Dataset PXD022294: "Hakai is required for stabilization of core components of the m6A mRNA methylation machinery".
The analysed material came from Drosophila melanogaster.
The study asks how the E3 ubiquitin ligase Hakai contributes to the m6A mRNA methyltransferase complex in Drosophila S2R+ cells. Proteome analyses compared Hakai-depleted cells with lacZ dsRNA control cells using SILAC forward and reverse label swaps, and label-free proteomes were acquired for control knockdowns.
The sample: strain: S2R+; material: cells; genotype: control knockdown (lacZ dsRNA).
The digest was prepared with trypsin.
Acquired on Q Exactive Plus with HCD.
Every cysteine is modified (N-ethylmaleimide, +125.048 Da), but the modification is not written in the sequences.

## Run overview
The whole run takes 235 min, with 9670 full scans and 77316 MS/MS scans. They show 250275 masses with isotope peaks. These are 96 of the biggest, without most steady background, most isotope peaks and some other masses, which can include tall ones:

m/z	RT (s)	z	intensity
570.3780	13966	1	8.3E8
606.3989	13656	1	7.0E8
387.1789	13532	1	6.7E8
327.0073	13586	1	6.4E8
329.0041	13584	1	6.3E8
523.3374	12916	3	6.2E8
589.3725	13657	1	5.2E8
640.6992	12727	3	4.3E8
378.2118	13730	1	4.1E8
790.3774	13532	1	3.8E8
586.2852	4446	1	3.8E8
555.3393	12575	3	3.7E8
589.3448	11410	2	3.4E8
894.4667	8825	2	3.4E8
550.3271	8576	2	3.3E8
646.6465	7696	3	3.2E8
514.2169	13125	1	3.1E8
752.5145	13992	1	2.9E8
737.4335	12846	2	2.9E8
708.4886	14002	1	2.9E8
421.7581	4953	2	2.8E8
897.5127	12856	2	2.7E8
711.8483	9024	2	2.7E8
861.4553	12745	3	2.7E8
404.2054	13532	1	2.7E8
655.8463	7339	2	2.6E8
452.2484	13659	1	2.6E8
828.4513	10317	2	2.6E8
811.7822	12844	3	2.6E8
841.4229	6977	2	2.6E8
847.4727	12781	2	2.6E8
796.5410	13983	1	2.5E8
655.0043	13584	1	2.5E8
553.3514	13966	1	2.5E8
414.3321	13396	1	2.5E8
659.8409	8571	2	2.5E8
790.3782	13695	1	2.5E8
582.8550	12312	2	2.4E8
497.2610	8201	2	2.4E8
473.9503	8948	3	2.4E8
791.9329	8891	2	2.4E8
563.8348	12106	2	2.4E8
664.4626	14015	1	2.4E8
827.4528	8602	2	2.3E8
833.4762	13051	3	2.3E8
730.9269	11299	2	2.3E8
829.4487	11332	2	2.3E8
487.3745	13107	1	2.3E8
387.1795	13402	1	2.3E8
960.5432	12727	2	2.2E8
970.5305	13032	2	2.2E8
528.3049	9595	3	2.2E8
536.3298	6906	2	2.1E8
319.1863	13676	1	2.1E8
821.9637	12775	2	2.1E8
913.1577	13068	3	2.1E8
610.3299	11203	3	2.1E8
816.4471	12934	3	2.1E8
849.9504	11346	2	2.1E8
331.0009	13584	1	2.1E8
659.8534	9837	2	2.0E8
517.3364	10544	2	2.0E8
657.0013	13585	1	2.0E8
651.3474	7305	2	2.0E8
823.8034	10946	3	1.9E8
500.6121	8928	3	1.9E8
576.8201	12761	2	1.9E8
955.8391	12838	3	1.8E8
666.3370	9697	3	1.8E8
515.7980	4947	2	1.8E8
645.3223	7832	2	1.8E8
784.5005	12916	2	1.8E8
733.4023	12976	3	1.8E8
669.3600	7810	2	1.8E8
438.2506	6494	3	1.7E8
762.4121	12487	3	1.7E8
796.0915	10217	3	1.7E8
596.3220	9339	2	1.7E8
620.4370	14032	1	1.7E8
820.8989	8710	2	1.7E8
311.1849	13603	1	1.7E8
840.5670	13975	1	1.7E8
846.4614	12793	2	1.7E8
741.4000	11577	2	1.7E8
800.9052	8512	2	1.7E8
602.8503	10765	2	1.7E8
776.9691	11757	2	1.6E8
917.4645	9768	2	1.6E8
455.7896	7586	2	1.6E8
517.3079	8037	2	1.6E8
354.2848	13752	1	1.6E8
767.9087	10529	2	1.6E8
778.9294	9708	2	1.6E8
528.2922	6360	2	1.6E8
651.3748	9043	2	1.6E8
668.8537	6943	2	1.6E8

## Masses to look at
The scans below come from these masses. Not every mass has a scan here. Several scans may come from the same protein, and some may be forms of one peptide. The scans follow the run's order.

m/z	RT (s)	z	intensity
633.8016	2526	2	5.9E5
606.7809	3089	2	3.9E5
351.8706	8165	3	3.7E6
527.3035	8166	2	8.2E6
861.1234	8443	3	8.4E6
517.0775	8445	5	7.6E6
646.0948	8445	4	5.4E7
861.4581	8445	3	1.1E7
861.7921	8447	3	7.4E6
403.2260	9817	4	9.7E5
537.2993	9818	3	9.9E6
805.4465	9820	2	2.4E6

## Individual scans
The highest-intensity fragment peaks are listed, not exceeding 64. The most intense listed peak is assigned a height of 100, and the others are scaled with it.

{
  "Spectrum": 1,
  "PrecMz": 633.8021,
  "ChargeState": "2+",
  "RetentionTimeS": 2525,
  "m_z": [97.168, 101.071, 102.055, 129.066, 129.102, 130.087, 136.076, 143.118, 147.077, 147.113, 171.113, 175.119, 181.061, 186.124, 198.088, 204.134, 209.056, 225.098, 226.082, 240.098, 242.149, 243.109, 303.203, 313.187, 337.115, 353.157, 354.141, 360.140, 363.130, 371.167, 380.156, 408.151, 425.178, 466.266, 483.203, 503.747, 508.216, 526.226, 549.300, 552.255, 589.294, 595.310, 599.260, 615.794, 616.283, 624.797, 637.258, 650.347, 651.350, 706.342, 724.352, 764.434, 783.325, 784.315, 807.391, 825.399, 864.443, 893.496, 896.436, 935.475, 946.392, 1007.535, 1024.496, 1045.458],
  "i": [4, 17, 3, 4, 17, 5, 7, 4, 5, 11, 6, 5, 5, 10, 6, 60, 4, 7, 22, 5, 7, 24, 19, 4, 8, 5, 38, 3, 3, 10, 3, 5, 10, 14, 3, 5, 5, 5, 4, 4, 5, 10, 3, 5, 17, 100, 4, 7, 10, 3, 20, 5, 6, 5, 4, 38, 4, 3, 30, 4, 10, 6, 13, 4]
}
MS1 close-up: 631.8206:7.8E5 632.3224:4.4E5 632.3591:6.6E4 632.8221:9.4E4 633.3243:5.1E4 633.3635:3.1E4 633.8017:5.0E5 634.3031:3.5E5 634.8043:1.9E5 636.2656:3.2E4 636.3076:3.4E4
Proposed peptide: QNQATEEYVGK (confidence 99%)
Protein: Nucleoprotein TPR (Mgtor, A1Z8P9)
Annotated peaks:
624.80  precursor-H2O^2
204.13  y2
354.14  b3-NH3
825.40  y7
896.44  y8
243.11  b2
226.08  b2-NH3
724.35  y6
303.20  y3
129.10  y1-H2O
101.07  a1
466.27  y4
1024.50  y9
147.11  y1
595.31  y5
425.18  b4-NH3
946.39  b8-H2O
371.17  b3
186.12  y2-H2O
225.10  b2-H2O
136.08  Y immonium
783.33  b7-H2O
526.23  b5-NH3
130.09  y1-NH3
353.16  b3-H2O
784.32  b7-NH3
503.75  y9-H2O^2
1045.46  b9-H2O
807.39  y7-H2O
706.34  y6-H2O
360.14  int. TEE
102.06  E immonium

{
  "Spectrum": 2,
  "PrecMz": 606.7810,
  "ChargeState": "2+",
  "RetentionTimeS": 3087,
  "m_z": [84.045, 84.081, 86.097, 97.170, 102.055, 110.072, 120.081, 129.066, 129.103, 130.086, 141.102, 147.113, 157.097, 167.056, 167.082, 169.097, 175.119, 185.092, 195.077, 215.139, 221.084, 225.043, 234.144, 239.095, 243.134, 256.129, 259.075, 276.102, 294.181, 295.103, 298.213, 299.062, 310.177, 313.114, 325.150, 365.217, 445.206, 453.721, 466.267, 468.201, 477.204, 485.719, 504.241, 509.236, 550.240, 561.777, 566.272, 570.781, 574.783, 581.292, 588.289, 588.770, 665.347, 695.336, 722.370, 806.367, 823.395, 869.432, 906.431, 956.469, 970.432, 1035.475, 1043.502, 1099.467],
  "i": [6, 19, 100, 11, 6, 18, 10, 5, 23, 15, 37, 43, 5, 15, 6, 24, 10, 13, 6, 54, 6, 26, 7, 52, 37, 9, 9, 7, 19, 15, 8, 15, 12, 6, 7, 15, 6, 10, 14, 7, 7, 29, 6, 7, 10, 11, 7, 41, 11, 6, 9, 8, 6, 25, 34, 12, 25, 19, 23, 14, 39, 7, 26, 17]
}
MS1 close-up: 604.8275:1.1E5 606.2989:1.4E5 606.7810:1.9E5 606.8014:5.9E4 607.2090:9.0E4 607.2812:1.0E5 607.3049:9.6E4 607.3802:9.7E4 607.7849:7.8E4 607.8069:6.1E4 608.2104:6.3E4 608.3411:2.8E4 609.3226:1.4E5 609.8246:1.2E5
Proposed peptide: IEM(+15.99)QNDTAFK (confidence 99%)
Protein: Nucleoprotein TPR (Mgtor, A1Z8P9)
Annotated peaks:
86.10  L/I immonium
215.14  a2
147.11  y1
970.43  y8
243.13  b2
485.72  y8^2
823.40  y7
695.34  y6
129.10  y1-H2O
906.43  y8-CH4SO
294.18  y2
84.08  K-NH3 immonium
1099.47  y9
130.09  y1-NH3
365.22  y3
466.27  y4
806.37  y7-NH3
574.78  precursor-CH4SO^2
550.24  y9^2
453.72  y8-CH4SO^2
120.08  F immonium
1035.48  y9-CH4SO
477.20  y8-NH3^2
276.10  int. M(+15.99)Q
581.29  y5
84.05  E-H2O immonium
102.06  E immonium

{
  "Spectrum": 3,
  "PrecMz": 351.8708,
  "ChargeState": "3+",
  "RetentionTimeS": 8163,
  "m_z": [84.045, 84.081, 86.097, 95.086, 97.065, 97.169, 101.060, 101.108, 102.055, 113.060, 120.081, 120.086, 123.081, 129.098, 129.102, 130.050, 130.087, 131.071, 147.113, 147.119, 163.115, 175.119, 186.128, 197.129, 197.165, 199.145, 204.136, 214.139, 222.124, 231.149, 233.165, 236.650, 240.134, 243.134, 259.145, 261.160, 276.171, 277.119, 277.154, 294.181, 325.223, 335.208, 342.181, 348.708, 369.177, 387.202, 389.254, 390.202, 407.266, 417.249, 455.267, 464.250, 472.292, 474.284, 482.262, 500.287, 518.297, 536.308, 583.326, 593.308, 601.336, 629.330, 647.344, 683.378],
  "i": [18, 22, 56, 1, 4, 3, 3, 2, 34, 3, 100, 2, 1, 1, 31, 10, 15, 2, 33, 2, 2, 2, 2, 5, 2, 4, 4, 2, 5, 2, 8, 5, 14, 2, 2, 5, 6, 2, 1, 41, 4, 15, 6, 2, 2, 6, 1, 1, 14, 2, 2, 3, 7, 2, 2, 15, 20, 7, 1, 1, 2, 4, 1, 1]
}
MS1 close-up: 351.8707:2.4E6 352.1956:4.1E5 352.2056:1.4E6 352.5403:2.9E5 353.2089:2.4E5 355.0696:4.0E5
Proposed peptide: EKLFEIFK (confidence 99%)
Protein: Nucleoprotein TPR (Mgtor, A1Z8P9)
Annotated peaks:
120.08  F immonium
86.10  L/I immonium
294.18  y2
102.06  a1
147.11  y1
129.10  y1-H2O
84.08  K-NH3 immonium
518.30  b4
84.05  E-H2O immonium
500.29  b4-H2O
130.09  y1-NH3
407.27  y3
240.13  b2-H2O
233.17  int. LF-CO
536.31  y4
276.17  y2-H2O
261.16  int. LF
204.14  y3^2
629.33  b5-H2O
277.12  int. FE
243.13  int. EI
101.11  K immonium
389.25  y3-H2O
277.15  y2-NH3
683.38  y5
647.34  b5
390.20  int. LFE

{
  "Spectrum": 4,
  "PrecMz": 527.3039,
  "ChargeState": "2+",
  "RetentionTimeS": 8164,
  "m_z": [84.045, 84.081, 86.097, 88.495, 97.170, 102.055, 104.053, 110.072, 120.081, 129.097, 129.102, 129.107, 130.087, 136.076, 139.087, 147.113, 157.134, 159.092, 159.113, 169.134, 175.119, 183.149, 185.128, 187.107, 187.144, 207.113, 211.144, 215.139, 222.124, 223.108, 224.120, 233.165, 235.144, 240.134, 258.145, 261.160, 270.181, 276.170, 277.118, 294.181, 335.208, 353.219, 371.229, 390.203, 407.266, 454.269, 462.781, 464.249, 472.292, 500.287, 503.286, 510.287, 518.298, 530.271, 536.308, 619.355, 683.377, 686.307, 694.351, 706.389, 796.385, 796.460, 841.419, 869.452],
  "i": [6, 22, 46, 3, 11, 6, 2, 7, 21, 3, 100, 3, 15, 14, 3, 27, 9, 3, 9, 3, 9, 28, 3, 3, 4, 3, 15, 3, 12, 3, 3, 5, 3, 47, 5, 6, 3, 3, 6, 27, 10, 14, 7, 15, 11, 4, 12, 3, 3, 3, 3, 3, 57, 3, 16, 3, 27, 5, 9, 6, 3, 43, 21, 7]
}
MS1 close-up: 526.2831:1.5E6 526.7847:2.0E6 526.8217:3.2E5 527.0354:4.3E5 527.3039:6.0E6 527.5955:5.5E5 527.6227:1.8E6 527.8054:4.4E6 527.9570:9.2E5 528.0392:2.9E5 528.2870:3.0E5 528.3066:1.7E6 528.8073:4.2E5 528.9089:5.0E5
The same neutral mass as scan 3, in a different charge state and at about the same time. Shared peaks include scan 3's b4, y1, y2, y3, y4 and y5.
Proposed peptide: EKLFEIFK (confidence 99%)
Protein: Nucleoprotein TPR (Mgtor, A1Z8P9)
Annotated peaks:
129.10  y1-H2O
518.30  b4
240.13  b2-H2O
86.10  L/I immonium
796.46  y6
147.11  y1
683.38  y5
294.18  y2
84.08  K-NH3 immonium
120.08  F immonium
536.31  y4
130.09  y1-NH3
390.20  int. LFE
353.22  b3-H2O
462.78  y7^2
407.27  y3
371.23  b3
102.06  a1
261.16  int. LF
277.12  int. FE
84.05  E-H2O immonium
258.15  b2
233.17  int. LF-CO
454.27  y7-NH3^2
276.17  y2-H2O
500.29  b4-H2O
503.29  int. LFEI

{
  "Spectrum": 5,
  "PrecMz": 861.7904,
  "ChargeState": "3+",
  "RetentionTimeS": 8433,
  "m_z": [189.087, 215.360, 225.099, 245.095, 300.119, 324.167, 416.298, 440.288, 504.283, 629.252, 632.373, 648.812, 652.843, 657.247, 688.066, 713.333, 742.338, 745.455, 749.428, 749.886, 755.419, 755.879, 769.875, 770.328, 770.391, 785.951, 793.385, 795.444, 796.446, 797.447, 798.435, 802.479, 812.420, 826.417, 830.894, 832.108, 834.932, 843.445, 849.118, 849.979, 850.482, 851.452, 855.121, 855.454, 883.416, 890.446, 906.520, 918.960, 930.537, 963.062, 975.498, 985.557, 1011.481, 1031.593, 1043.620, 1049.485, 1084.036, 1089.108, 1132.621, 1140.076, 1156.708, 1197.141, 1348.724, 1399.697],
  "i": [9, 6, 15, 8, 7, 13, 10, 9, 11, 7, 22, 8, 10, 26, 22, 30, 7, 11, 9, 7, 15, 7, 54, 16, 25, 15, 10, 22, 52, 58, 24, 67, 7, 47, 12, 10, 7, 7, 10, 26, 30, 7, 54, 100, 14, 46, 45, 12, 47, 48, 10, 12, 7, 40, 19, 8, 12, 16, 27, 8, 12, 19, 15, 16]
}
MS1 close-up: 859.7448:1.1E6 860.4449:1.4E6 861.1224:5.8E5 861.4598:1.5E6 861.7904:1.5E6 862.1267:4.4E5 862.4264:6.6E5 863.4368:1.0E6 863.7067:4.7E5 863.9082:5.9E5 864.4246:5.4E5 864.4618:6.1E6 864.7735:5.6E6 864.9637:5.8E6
Proposed peptide: STESDHLIQREELLQGISEIKR with an M+2 precursor (confidence 99%)
Protein: Nucleoprotein TPR (Mgtor, A1Z8P9)
Annotated peaks:
855.45  precursor-NH3^3
802.48  y7
855.12  precursor-H2O^3
769.88  b13^2
963.06  y16^2
826.42  b14^2
930.54  y8
890.45  b15^2
906.52  y15^2
1031.59  y17^2
713.33  b12^2
850.48  y14^2 iso1
1132.62  y19^2
849.98  y14^2
657.25  b6
798.44  y20^3
632.37  y5
1043.62  y9
1197.14  y20^2
1089.11  y18^2
770.33  b7
755.42  y19^3
785.95  y13^2
883.42  b8
918.96  b16^2
1156.71  y10
745.46  y6
832.11  y21^3
416.30  y3
975.50  b17^2
189.09  b2
648.81  b11^2
1140.08  b20^2
300.12  b3-H2O
629.25  a6
1011.48  b9
742.34  a7

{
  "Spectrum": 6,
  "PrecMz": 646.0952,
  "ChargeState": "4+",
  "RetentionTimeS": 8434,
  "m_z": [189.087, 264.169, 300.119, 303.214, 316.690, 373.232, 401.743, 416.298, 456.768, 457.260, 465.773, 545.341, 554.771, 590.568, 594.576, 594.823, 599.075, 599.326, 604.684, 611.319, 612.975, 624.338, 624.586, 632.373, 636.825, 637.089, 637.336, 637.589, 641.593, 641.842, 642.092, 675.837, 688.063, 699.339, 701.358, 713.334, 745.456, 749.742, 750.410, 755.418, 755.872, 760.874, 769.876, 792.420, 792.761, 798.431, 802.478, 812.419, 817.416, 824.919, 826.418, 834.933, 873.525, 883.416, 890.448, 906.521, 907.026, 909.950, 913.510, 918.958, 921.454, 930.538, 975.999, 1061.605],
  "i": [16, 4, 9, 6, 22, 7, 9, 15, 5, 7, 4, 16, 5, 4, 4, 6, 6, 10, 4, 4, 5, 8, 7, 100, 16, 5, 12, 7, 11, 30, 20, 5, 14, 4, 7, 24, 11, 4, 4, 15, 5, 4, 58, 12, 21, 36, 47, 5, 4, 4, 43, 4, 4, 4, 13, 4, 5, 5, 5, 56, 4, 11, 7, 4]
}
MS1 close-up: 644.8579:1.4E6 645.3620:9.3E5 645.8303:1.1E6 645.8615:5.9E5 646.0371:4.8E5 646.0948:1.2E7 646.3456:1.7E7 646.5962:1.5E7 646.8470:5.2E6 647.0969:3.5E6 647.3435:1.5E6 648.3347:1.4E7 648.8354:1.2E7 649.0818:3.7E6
Proposed peptide: STESDHLIQREELLQGISEIKR (confidence 99%)
Protein: Nucleoprotein TPR (Mgtor, A1Z8P9)
Annotated peaks:
632.37  y5
769.88  b13^2
918.96  b16^2
802.48  y7
826.42  b14^2
798.43  y20^3
641.84  precursor-NH3^4
713.33  b12^2
316.69  y5^2
642.09  precursor-NH3^4 iso1
545.34  y4
189.09  b2
755.42  y19^3
416.30  y3
688.06  y17^3
890.45  b15^2
641.59  precursor-H2O^4
930.54  y8
745.46  y6
599.33  y20^4 iso1
300.12  b3-H2O
401.74  y7^2
624.34  y21^4
624.59  y21^4 iso1
373.23  y6^2
457.26  y8-NH3^2
303.21  y2
599.08  y20^4
456.77  y8-H2O^2
907.03  y15^2 iso1
909.95  b16-H2O^2
913.51  y8-NH3
612.98  b16^3
883.42  b8
465.77  y8^2
906.52  y15^2
264.17  y4-H2O^2
760.87  b13-H2O^2
604.68  y15^3
817.42  b14-H2O^2

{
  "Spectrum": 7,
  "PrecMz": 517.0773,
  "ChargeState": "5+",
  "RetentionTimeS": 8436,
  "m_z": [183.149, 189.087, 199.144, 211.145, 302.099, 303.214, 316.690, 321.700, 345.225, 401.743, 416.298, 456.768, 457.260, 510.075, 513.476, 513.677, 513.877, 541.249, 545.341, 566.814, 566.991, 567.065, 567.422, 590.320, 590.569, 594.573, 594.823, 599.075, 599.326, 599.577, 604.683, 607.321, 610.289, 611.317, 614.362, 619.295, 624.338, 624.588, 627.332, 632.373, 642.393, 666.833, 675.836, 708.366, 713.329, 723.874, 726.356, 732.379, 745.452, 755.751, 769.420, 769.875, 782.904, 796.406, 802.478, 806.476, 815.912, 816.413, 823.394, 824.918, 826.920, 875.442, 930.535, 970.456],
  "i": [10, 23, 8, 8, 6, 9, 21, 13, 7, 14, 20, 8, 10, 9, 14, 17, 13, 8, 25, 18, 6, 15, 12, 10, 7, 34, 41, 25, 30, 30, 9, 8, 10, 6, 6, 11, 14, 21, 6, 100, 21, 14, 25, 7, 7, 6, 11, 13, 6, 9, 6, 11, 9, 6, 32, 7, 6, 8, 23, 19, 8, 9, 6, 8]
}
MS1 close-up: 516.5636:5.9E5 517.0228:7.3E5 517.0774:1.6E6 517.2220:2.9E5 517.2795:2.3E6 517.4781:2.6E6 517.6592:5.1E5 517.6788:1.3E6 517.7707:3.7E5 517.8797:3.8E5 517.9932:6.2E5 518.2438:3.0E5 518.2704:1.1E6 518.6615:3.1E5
The same neutral mass as scan 6, at another charge and at about the same time. Recurring here: that scan's y4, y5, y5^2, y6, y7, y7^2, y8 and y15^3.
Proposed peptide: STESDHLIQREELLQGISEIKR (confidence 99%)
Protein: Nucleoprotein TPR (Mgtor, A1Z8P9)
Annotated peaks:
632.37  y5
802.48  y7
545.34  y4
189.09  b2
316.69  y5^2
416.30  y3
513.68  precursor-NH3^5
513.48  precursor-H2O^5
401.74  y7^2
513.88  precursor-NH3^5 iso1
769.88  b13^2
457.26  y8-NH3^2
303.21  y2
604.68  y15^3
456.77  y8-H2O^2
713.33  b12^2
566.99  y14^3
745.45  y6
930.54  y8
614.36  y5-H2O

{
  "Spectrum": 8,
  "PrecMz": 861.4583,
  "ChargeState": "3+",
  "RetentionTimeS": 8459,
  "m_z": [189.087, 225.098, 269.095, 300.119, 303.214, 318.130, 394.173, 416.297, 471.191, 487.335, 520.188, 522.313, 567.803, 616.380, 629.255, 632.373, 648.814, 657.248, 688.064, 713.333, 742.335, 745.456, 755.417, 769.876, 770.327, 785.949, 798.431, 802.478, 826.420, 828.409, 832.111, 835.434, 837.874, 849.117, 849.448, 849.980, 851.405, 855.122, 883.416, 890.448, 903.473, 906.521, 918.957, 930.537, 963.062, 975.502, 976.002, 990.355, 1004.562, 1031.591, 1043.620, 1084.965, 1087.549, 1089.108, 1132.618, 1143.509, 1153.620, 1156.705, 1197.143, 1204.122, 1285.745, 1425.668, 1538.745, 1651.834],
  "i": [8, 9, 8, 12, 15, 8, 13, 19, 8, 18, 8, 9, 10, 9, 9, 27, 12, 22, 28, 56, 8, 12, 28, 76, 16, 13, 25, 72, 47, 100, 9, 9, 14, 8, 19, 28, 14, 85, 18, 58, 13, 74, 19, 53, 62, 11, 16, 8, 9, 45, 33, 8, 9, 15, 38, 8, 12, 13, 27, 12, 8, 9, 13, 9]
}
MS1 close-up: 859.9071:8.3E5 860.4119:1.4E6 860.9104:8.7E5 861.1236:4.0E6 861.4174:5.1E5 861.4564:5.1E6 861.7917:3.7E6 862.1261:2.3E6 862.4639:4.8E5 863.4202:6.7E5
Proposed peptide: STESDHLIQREELLQGISEIKR with an M+1 precursor (confidence 99%)
Protein: Nucleoprotein TPR (Mgtor, A1Z8P9)
Annotated peaks:
855.12  precursor-H2O^3
769.88  b13^2
906.52  y15^2
802.48  y7
963.06  y16^2
890.45  b15^2
713.33  b12^2
930.54  y8
826.42  b14^2
1031.59  y17^2
1132.62  y19^2
1043.62  y9
849.98  y14^2
755.42  y19^3
632.37  y5
1197.14  y20^2
798.43  y20^3
657.25  b6
416.30  y3
918.96  b16^2
883.42  b8
976.00  b17^2 iso1
770.33  b7
1089.11  y18^2
303.21  y2
785.95  y13^2
1538.75  b13
1156.71  y10
648.81  b11^2
1204.12  b21^2
745.46  y6
300.12  b3-H2O
975.50  b17^2
629.26  a6
832.11  y21^3
1425.67  b12
1651.83  b14
522.31  y9^2
520.19  b5
742.34  a7
318.13  b3
189.09  b2
1285.75  y11

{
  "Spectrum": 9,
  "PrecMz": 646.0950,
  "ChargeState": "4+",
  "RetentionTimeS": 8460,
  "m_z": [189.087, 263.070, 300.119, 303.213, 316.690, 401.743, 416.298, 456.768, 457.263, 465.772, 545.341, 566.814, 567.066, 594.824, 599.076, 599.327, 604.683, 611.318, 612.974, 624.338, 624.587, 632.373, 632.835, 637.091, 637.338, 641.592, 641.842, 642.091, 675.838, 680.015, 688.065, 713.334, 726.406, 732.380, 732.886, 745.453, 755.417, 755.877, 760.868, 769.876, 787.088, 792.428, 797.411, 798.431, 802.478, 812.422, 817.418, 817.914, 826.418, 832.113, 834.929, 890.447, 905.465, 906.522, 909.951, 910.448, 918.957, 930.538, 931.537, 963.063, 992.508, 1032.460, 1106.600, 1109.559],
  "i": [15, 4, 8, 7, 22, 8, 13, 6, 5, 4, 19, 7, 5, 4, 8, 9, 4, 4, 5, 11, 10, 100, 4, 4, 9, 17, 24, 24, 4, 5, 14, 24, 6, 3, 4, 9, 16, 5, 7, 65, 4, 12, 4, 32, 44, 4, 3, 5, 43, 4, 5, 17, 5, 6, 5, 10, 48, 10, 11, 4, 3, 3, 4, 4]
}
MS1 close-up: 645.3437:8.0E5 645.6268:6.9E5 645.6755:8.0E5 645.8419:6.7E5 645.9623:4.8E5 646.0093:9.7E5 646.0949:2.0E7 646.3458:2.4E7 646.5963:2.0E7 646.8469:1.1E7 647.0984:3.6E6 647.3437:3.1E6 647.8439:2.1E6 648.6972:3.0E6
Same neutral mass as scan 7, in a different charge state and at about the same time. Shared peaks include that scan's y4, y5, y5^2, y6, y7, y7^2, y8 and y15^3.
Proposed peptide: STESDHLIQREELLQGISEIKR (confidence 99%)
Protein: Nucleoprotein TPR (Mgtor, A1Z8P9)
Annotated peaks:
632.37  y5
769.88  b13^2
918.96  b16^2
802.48  y7
826.42  b14^2
798.43  y20^3
713.33  b12^2
641.84  precursor-NH3^4
642.09  precursor-NH3^4 iso1
316.69  y5^2
545.34  y4
641.59  precursor-H2O^4
890.45  b15^2
755.42  y19^3
189.09  b2
688.07  y17^3
416.30  y3
624.34  y21^4
931.54  y8 iso1
930.54  y8
910.45  b16-NH3^2
624.59  y21^4 iso1
599.33  y20^4 iso1
745.45  y6
300.12  b3-H2O
599.08  y20^4
401.74  y7^2
566.81  y19^4
760.87  b13-H2O^2
303.21  y2
906.52  y15^2
726.41  y18^3
456.77  y8-H2O^2
612.97  b16^3
909.95  b16-H2O^2
817.91  b14-H2O^2 iso1
457.26  y8-NH3^2
567.07  y19^4 iso1
832.11  y21^3
963.06  y16^2
465.77  y8^2
604.68  y15^3
817.42  b14-H2O^2

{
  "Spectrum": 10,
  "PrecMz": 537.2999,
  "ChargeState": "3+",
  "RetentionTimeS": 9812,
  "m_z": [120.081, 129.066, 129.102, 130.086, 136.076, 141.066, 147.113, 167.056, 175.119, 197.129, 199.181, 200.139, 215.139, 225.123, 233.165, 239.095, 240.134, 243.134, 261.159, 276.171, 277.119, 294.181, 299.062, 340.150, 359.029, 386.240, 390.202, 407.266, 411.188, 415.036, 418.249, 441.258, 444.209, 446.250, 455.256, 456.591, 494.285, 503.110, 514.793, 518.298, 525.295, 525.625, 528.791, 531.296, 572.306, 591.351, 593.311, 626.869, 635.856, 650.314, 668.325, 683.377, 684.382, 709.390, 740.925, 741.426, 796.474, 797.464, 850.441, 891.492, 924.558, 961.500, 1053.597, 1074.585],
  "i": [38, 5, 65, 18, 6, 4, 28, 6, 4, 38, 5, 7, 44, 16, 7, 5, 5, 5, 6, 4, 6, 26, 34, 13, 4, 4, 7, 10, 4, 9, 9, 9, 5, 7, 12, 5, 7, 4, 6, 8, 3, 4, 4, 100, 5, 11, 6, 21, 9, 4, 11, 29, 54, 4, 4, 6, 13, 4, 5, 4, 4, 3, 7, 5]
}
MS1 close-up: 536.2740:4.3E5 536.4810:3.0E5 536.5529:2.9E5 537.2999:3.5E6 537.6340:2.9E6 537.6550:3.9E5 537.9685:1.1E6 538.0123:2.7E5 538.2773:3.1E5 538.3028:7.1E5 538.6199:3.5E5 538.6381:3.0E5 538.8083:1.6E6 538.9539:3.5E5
Against scan 4, the neutral mass is about 556.28 Da heavier. Recurring here: scan 4's y1, y2, y3 and y5. Moved by the same mass, divided by the ion's charge: that scan's b4 to 1074.59 (b9 here), y7^2 to 740.93 (y12^2 here).
Proposed peptide: ELDAKEKLFEIFK (confidence 99%)
Protein: Nucleoprotein TPR (Mgtor, A1Z8P9)
Annotated peaks:
531.30  precursor-H2O^3
129.10  y1-H2O
684.38  y11^2
215.14  a2
120.08  F immonium
683.38  y5
147.11  y1
294.18  y2
626.87  y10^2
130.09  y1-NH3
225.12  b2-H2O
340.15  b3-H2O
455.26  b8-H2O^2
591.35  y9^2
668.33  b6-H2O
407.27  y3
418.25  y10^3
518.30  y4-H2O
494.29  y12^3
390.20  int. LFE
1053.60  y8
233.17  int. LF-CO
200.14  int. AK
261.16  int. LF
741.43  y12^2 iso1
593.31  b10-H2O^2
277.12  int. FE
243.13  b2
456.59  y11^3
444.21  int. DAKE
1074.59  b9
924.56  y7
528.79  b9-H2O^2
276.17  y2-H2O
740.93  y12^2
386.24  int. KEK
411.19  b4-H2O

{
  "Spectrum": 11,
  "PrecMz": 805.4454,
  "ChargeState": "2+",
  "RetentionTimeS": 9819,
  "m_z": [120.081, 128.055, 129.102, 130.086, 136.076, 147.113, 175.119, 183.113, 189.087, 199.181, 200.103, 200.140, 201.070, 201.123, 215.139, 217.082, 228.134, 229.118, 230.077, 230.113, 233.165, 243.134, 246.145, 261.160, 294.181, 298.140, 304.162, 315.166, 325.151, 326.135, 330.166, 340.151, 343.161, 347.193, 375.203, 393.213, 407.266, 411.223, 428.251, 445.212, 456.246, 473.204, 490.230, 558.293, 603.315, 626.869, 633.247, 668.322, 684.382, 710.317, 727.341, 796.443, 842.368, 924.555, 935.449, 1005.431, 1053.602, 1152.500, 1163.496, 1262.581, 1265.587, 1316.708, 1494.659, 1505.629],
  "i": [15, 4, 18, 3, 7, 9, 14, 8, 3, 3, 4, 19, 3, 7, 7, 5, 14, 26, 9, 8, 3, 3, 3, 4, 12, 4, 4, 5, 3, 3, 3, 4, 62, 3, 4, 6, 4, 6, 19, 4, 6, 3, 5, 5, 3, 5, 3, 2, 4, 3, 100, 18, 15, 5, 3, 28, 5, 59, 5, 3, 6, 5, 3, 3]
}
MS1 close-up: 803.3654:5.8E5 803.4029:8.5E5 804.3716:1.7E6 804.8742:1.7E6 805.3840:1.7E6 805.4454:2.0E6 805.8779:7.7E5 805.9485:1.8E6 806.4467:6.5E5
Same neutral mass as scan 10, in a different charge state and at about the same time. The peaks in common include that scan's b2, y1, y2, y3, y7, y8, y10^2 and y11^2.
Proposed peptide: ELDAKEKLFEIFK (confidence 99%)
Protein: Nucleoprotein TPR (Mgtor, A1Z8P9)
Annotated peaks:
796.44  precursor-H2O^2
129.10  y1-H2O
120.08  F immonium
294.18  y2
147.11  y1
215.14  a2
1316.71  b11
626.87  y10^2
924.56  y7
1053.60  y8
340.15  b3-H2O
407.27  y3
684.38  y11^2
130.09  y1-NH3
243.13  b2
330.17  a3
668.32  b6-H2O
Probably co-isolated: IDNIFYDPYYER, 2+, precursor 804.37. Ions: y1 175.12, b2 229.12, y2 304.16, b3 343.16, b4 456.25, b5 603.32, y5 727.34, y6 842.37, y7 1005.43, y8 1152.50, y9 1265.59, y11 1494.66

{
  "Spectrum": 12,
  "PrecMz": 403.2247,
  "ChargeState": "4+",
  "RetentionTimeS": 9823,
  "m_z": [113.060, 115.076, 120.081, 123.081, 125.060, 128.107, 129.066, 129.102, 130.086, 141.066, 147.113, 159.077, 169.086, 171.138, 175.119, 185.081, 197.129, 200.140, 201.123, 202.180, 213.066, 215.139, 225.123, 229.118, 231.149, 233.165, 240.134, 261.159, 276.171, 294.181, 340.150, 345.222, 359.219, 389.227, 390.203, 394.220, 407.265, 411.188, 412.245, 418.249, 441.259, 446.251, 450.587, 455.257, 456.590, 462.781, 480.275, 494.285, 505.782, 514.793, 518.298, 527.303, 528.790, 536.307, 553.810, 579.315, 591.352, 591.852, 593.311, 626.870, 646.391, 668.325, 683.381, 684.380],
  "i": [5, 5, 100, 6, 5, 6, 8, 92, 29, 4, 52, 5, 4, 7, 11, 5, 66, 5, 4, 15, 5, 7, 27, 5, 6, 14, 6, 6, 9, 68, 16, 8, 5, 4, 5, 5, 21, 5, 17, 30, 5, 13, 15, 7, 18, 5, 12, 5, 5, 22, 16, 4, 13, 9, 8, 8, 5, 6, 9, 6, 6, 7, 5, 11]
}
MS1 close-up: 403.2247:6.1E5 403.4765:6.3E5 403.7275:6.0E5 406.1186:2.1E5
The same neutral mass as scan 11, at another charge and at about the same time. Recurring here: that scan's y1, y2, y3, y10^2 and y11^2.
Proposed peptide: ELDAKEKLFEIFK (confidence 99%)
Protein: Nucleoprotein TPR (Mgtor, A1Z8P9)
Annotated peaks:
120.08  F immonium
129.10  y1-H2O
294.18  y2
147.11  y1
418.25  y10^3
130.09  y1-NH3
225.12  b2-H2O
407.27  y3
456.59  y11^3
340.15  b3-H2O
518.30  y4-H2O
233.17  int. LF-CO
528.79  b9-H2O^2
684.38  y11^2
593.31  b10-H2O^2
536.31  y4
276.17  y2-H2O
455.26  b8-H2O^2
668.33  b6-H2O
215.14  a2
591.85  y9^2 iso1
261.16  int. LF
626.87  y10^2
229.12  int. LD
591.35  y9^2
390.20  int. LFE
494.29  y12^3
683.38  y5
462.78  y7^2
411.19  b4-H2O
200.14  int. AK
201.12  int. LD-CO
527.30  y8^2

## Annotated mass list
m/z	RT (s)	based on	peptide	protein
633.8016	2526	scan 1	QNQATEEYVGK	Mgtor
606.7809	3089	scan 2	IEM(+15.99)QNDTAFK	Mgtor
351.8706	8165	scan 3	EKLFEIFK	Mgtor
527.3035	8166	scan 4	EKLFEIFK	Mgtor
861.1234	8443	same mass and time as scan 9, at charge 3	STESDHLIQREELLQGISEIKR	Mgtor
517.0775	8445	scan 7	STESDHLIQREELLQGISEIKR	Mgtor
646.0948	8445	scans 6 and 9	STESDHLIQREELLQGISEIKR	Mgtor
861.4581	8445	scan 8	STESDHLIQREELLQGISEIKR with an M+1 precursor	Mgtor
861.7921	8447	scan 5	STESDHLIQREELLQGISEIKR with an M+2 precursor	Mgtor
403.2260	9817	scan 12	ELDAKEKLFEIFK	Mgtor
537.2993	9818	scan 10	ELDAKEKLFEIFK	Mgtor
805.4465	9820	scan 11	ELDAKEKLFEIFK	Mgtor

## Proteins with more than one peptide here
- Scans 1, 2, 3, 4, 5, 6, 7, 8, 9, 10, 11 and 12: 5 peptides of Nucleoprotein TPR (Mgtor, A1Z8P9). These scans cover residues 250-270 and 274-308 of its 2346 residues.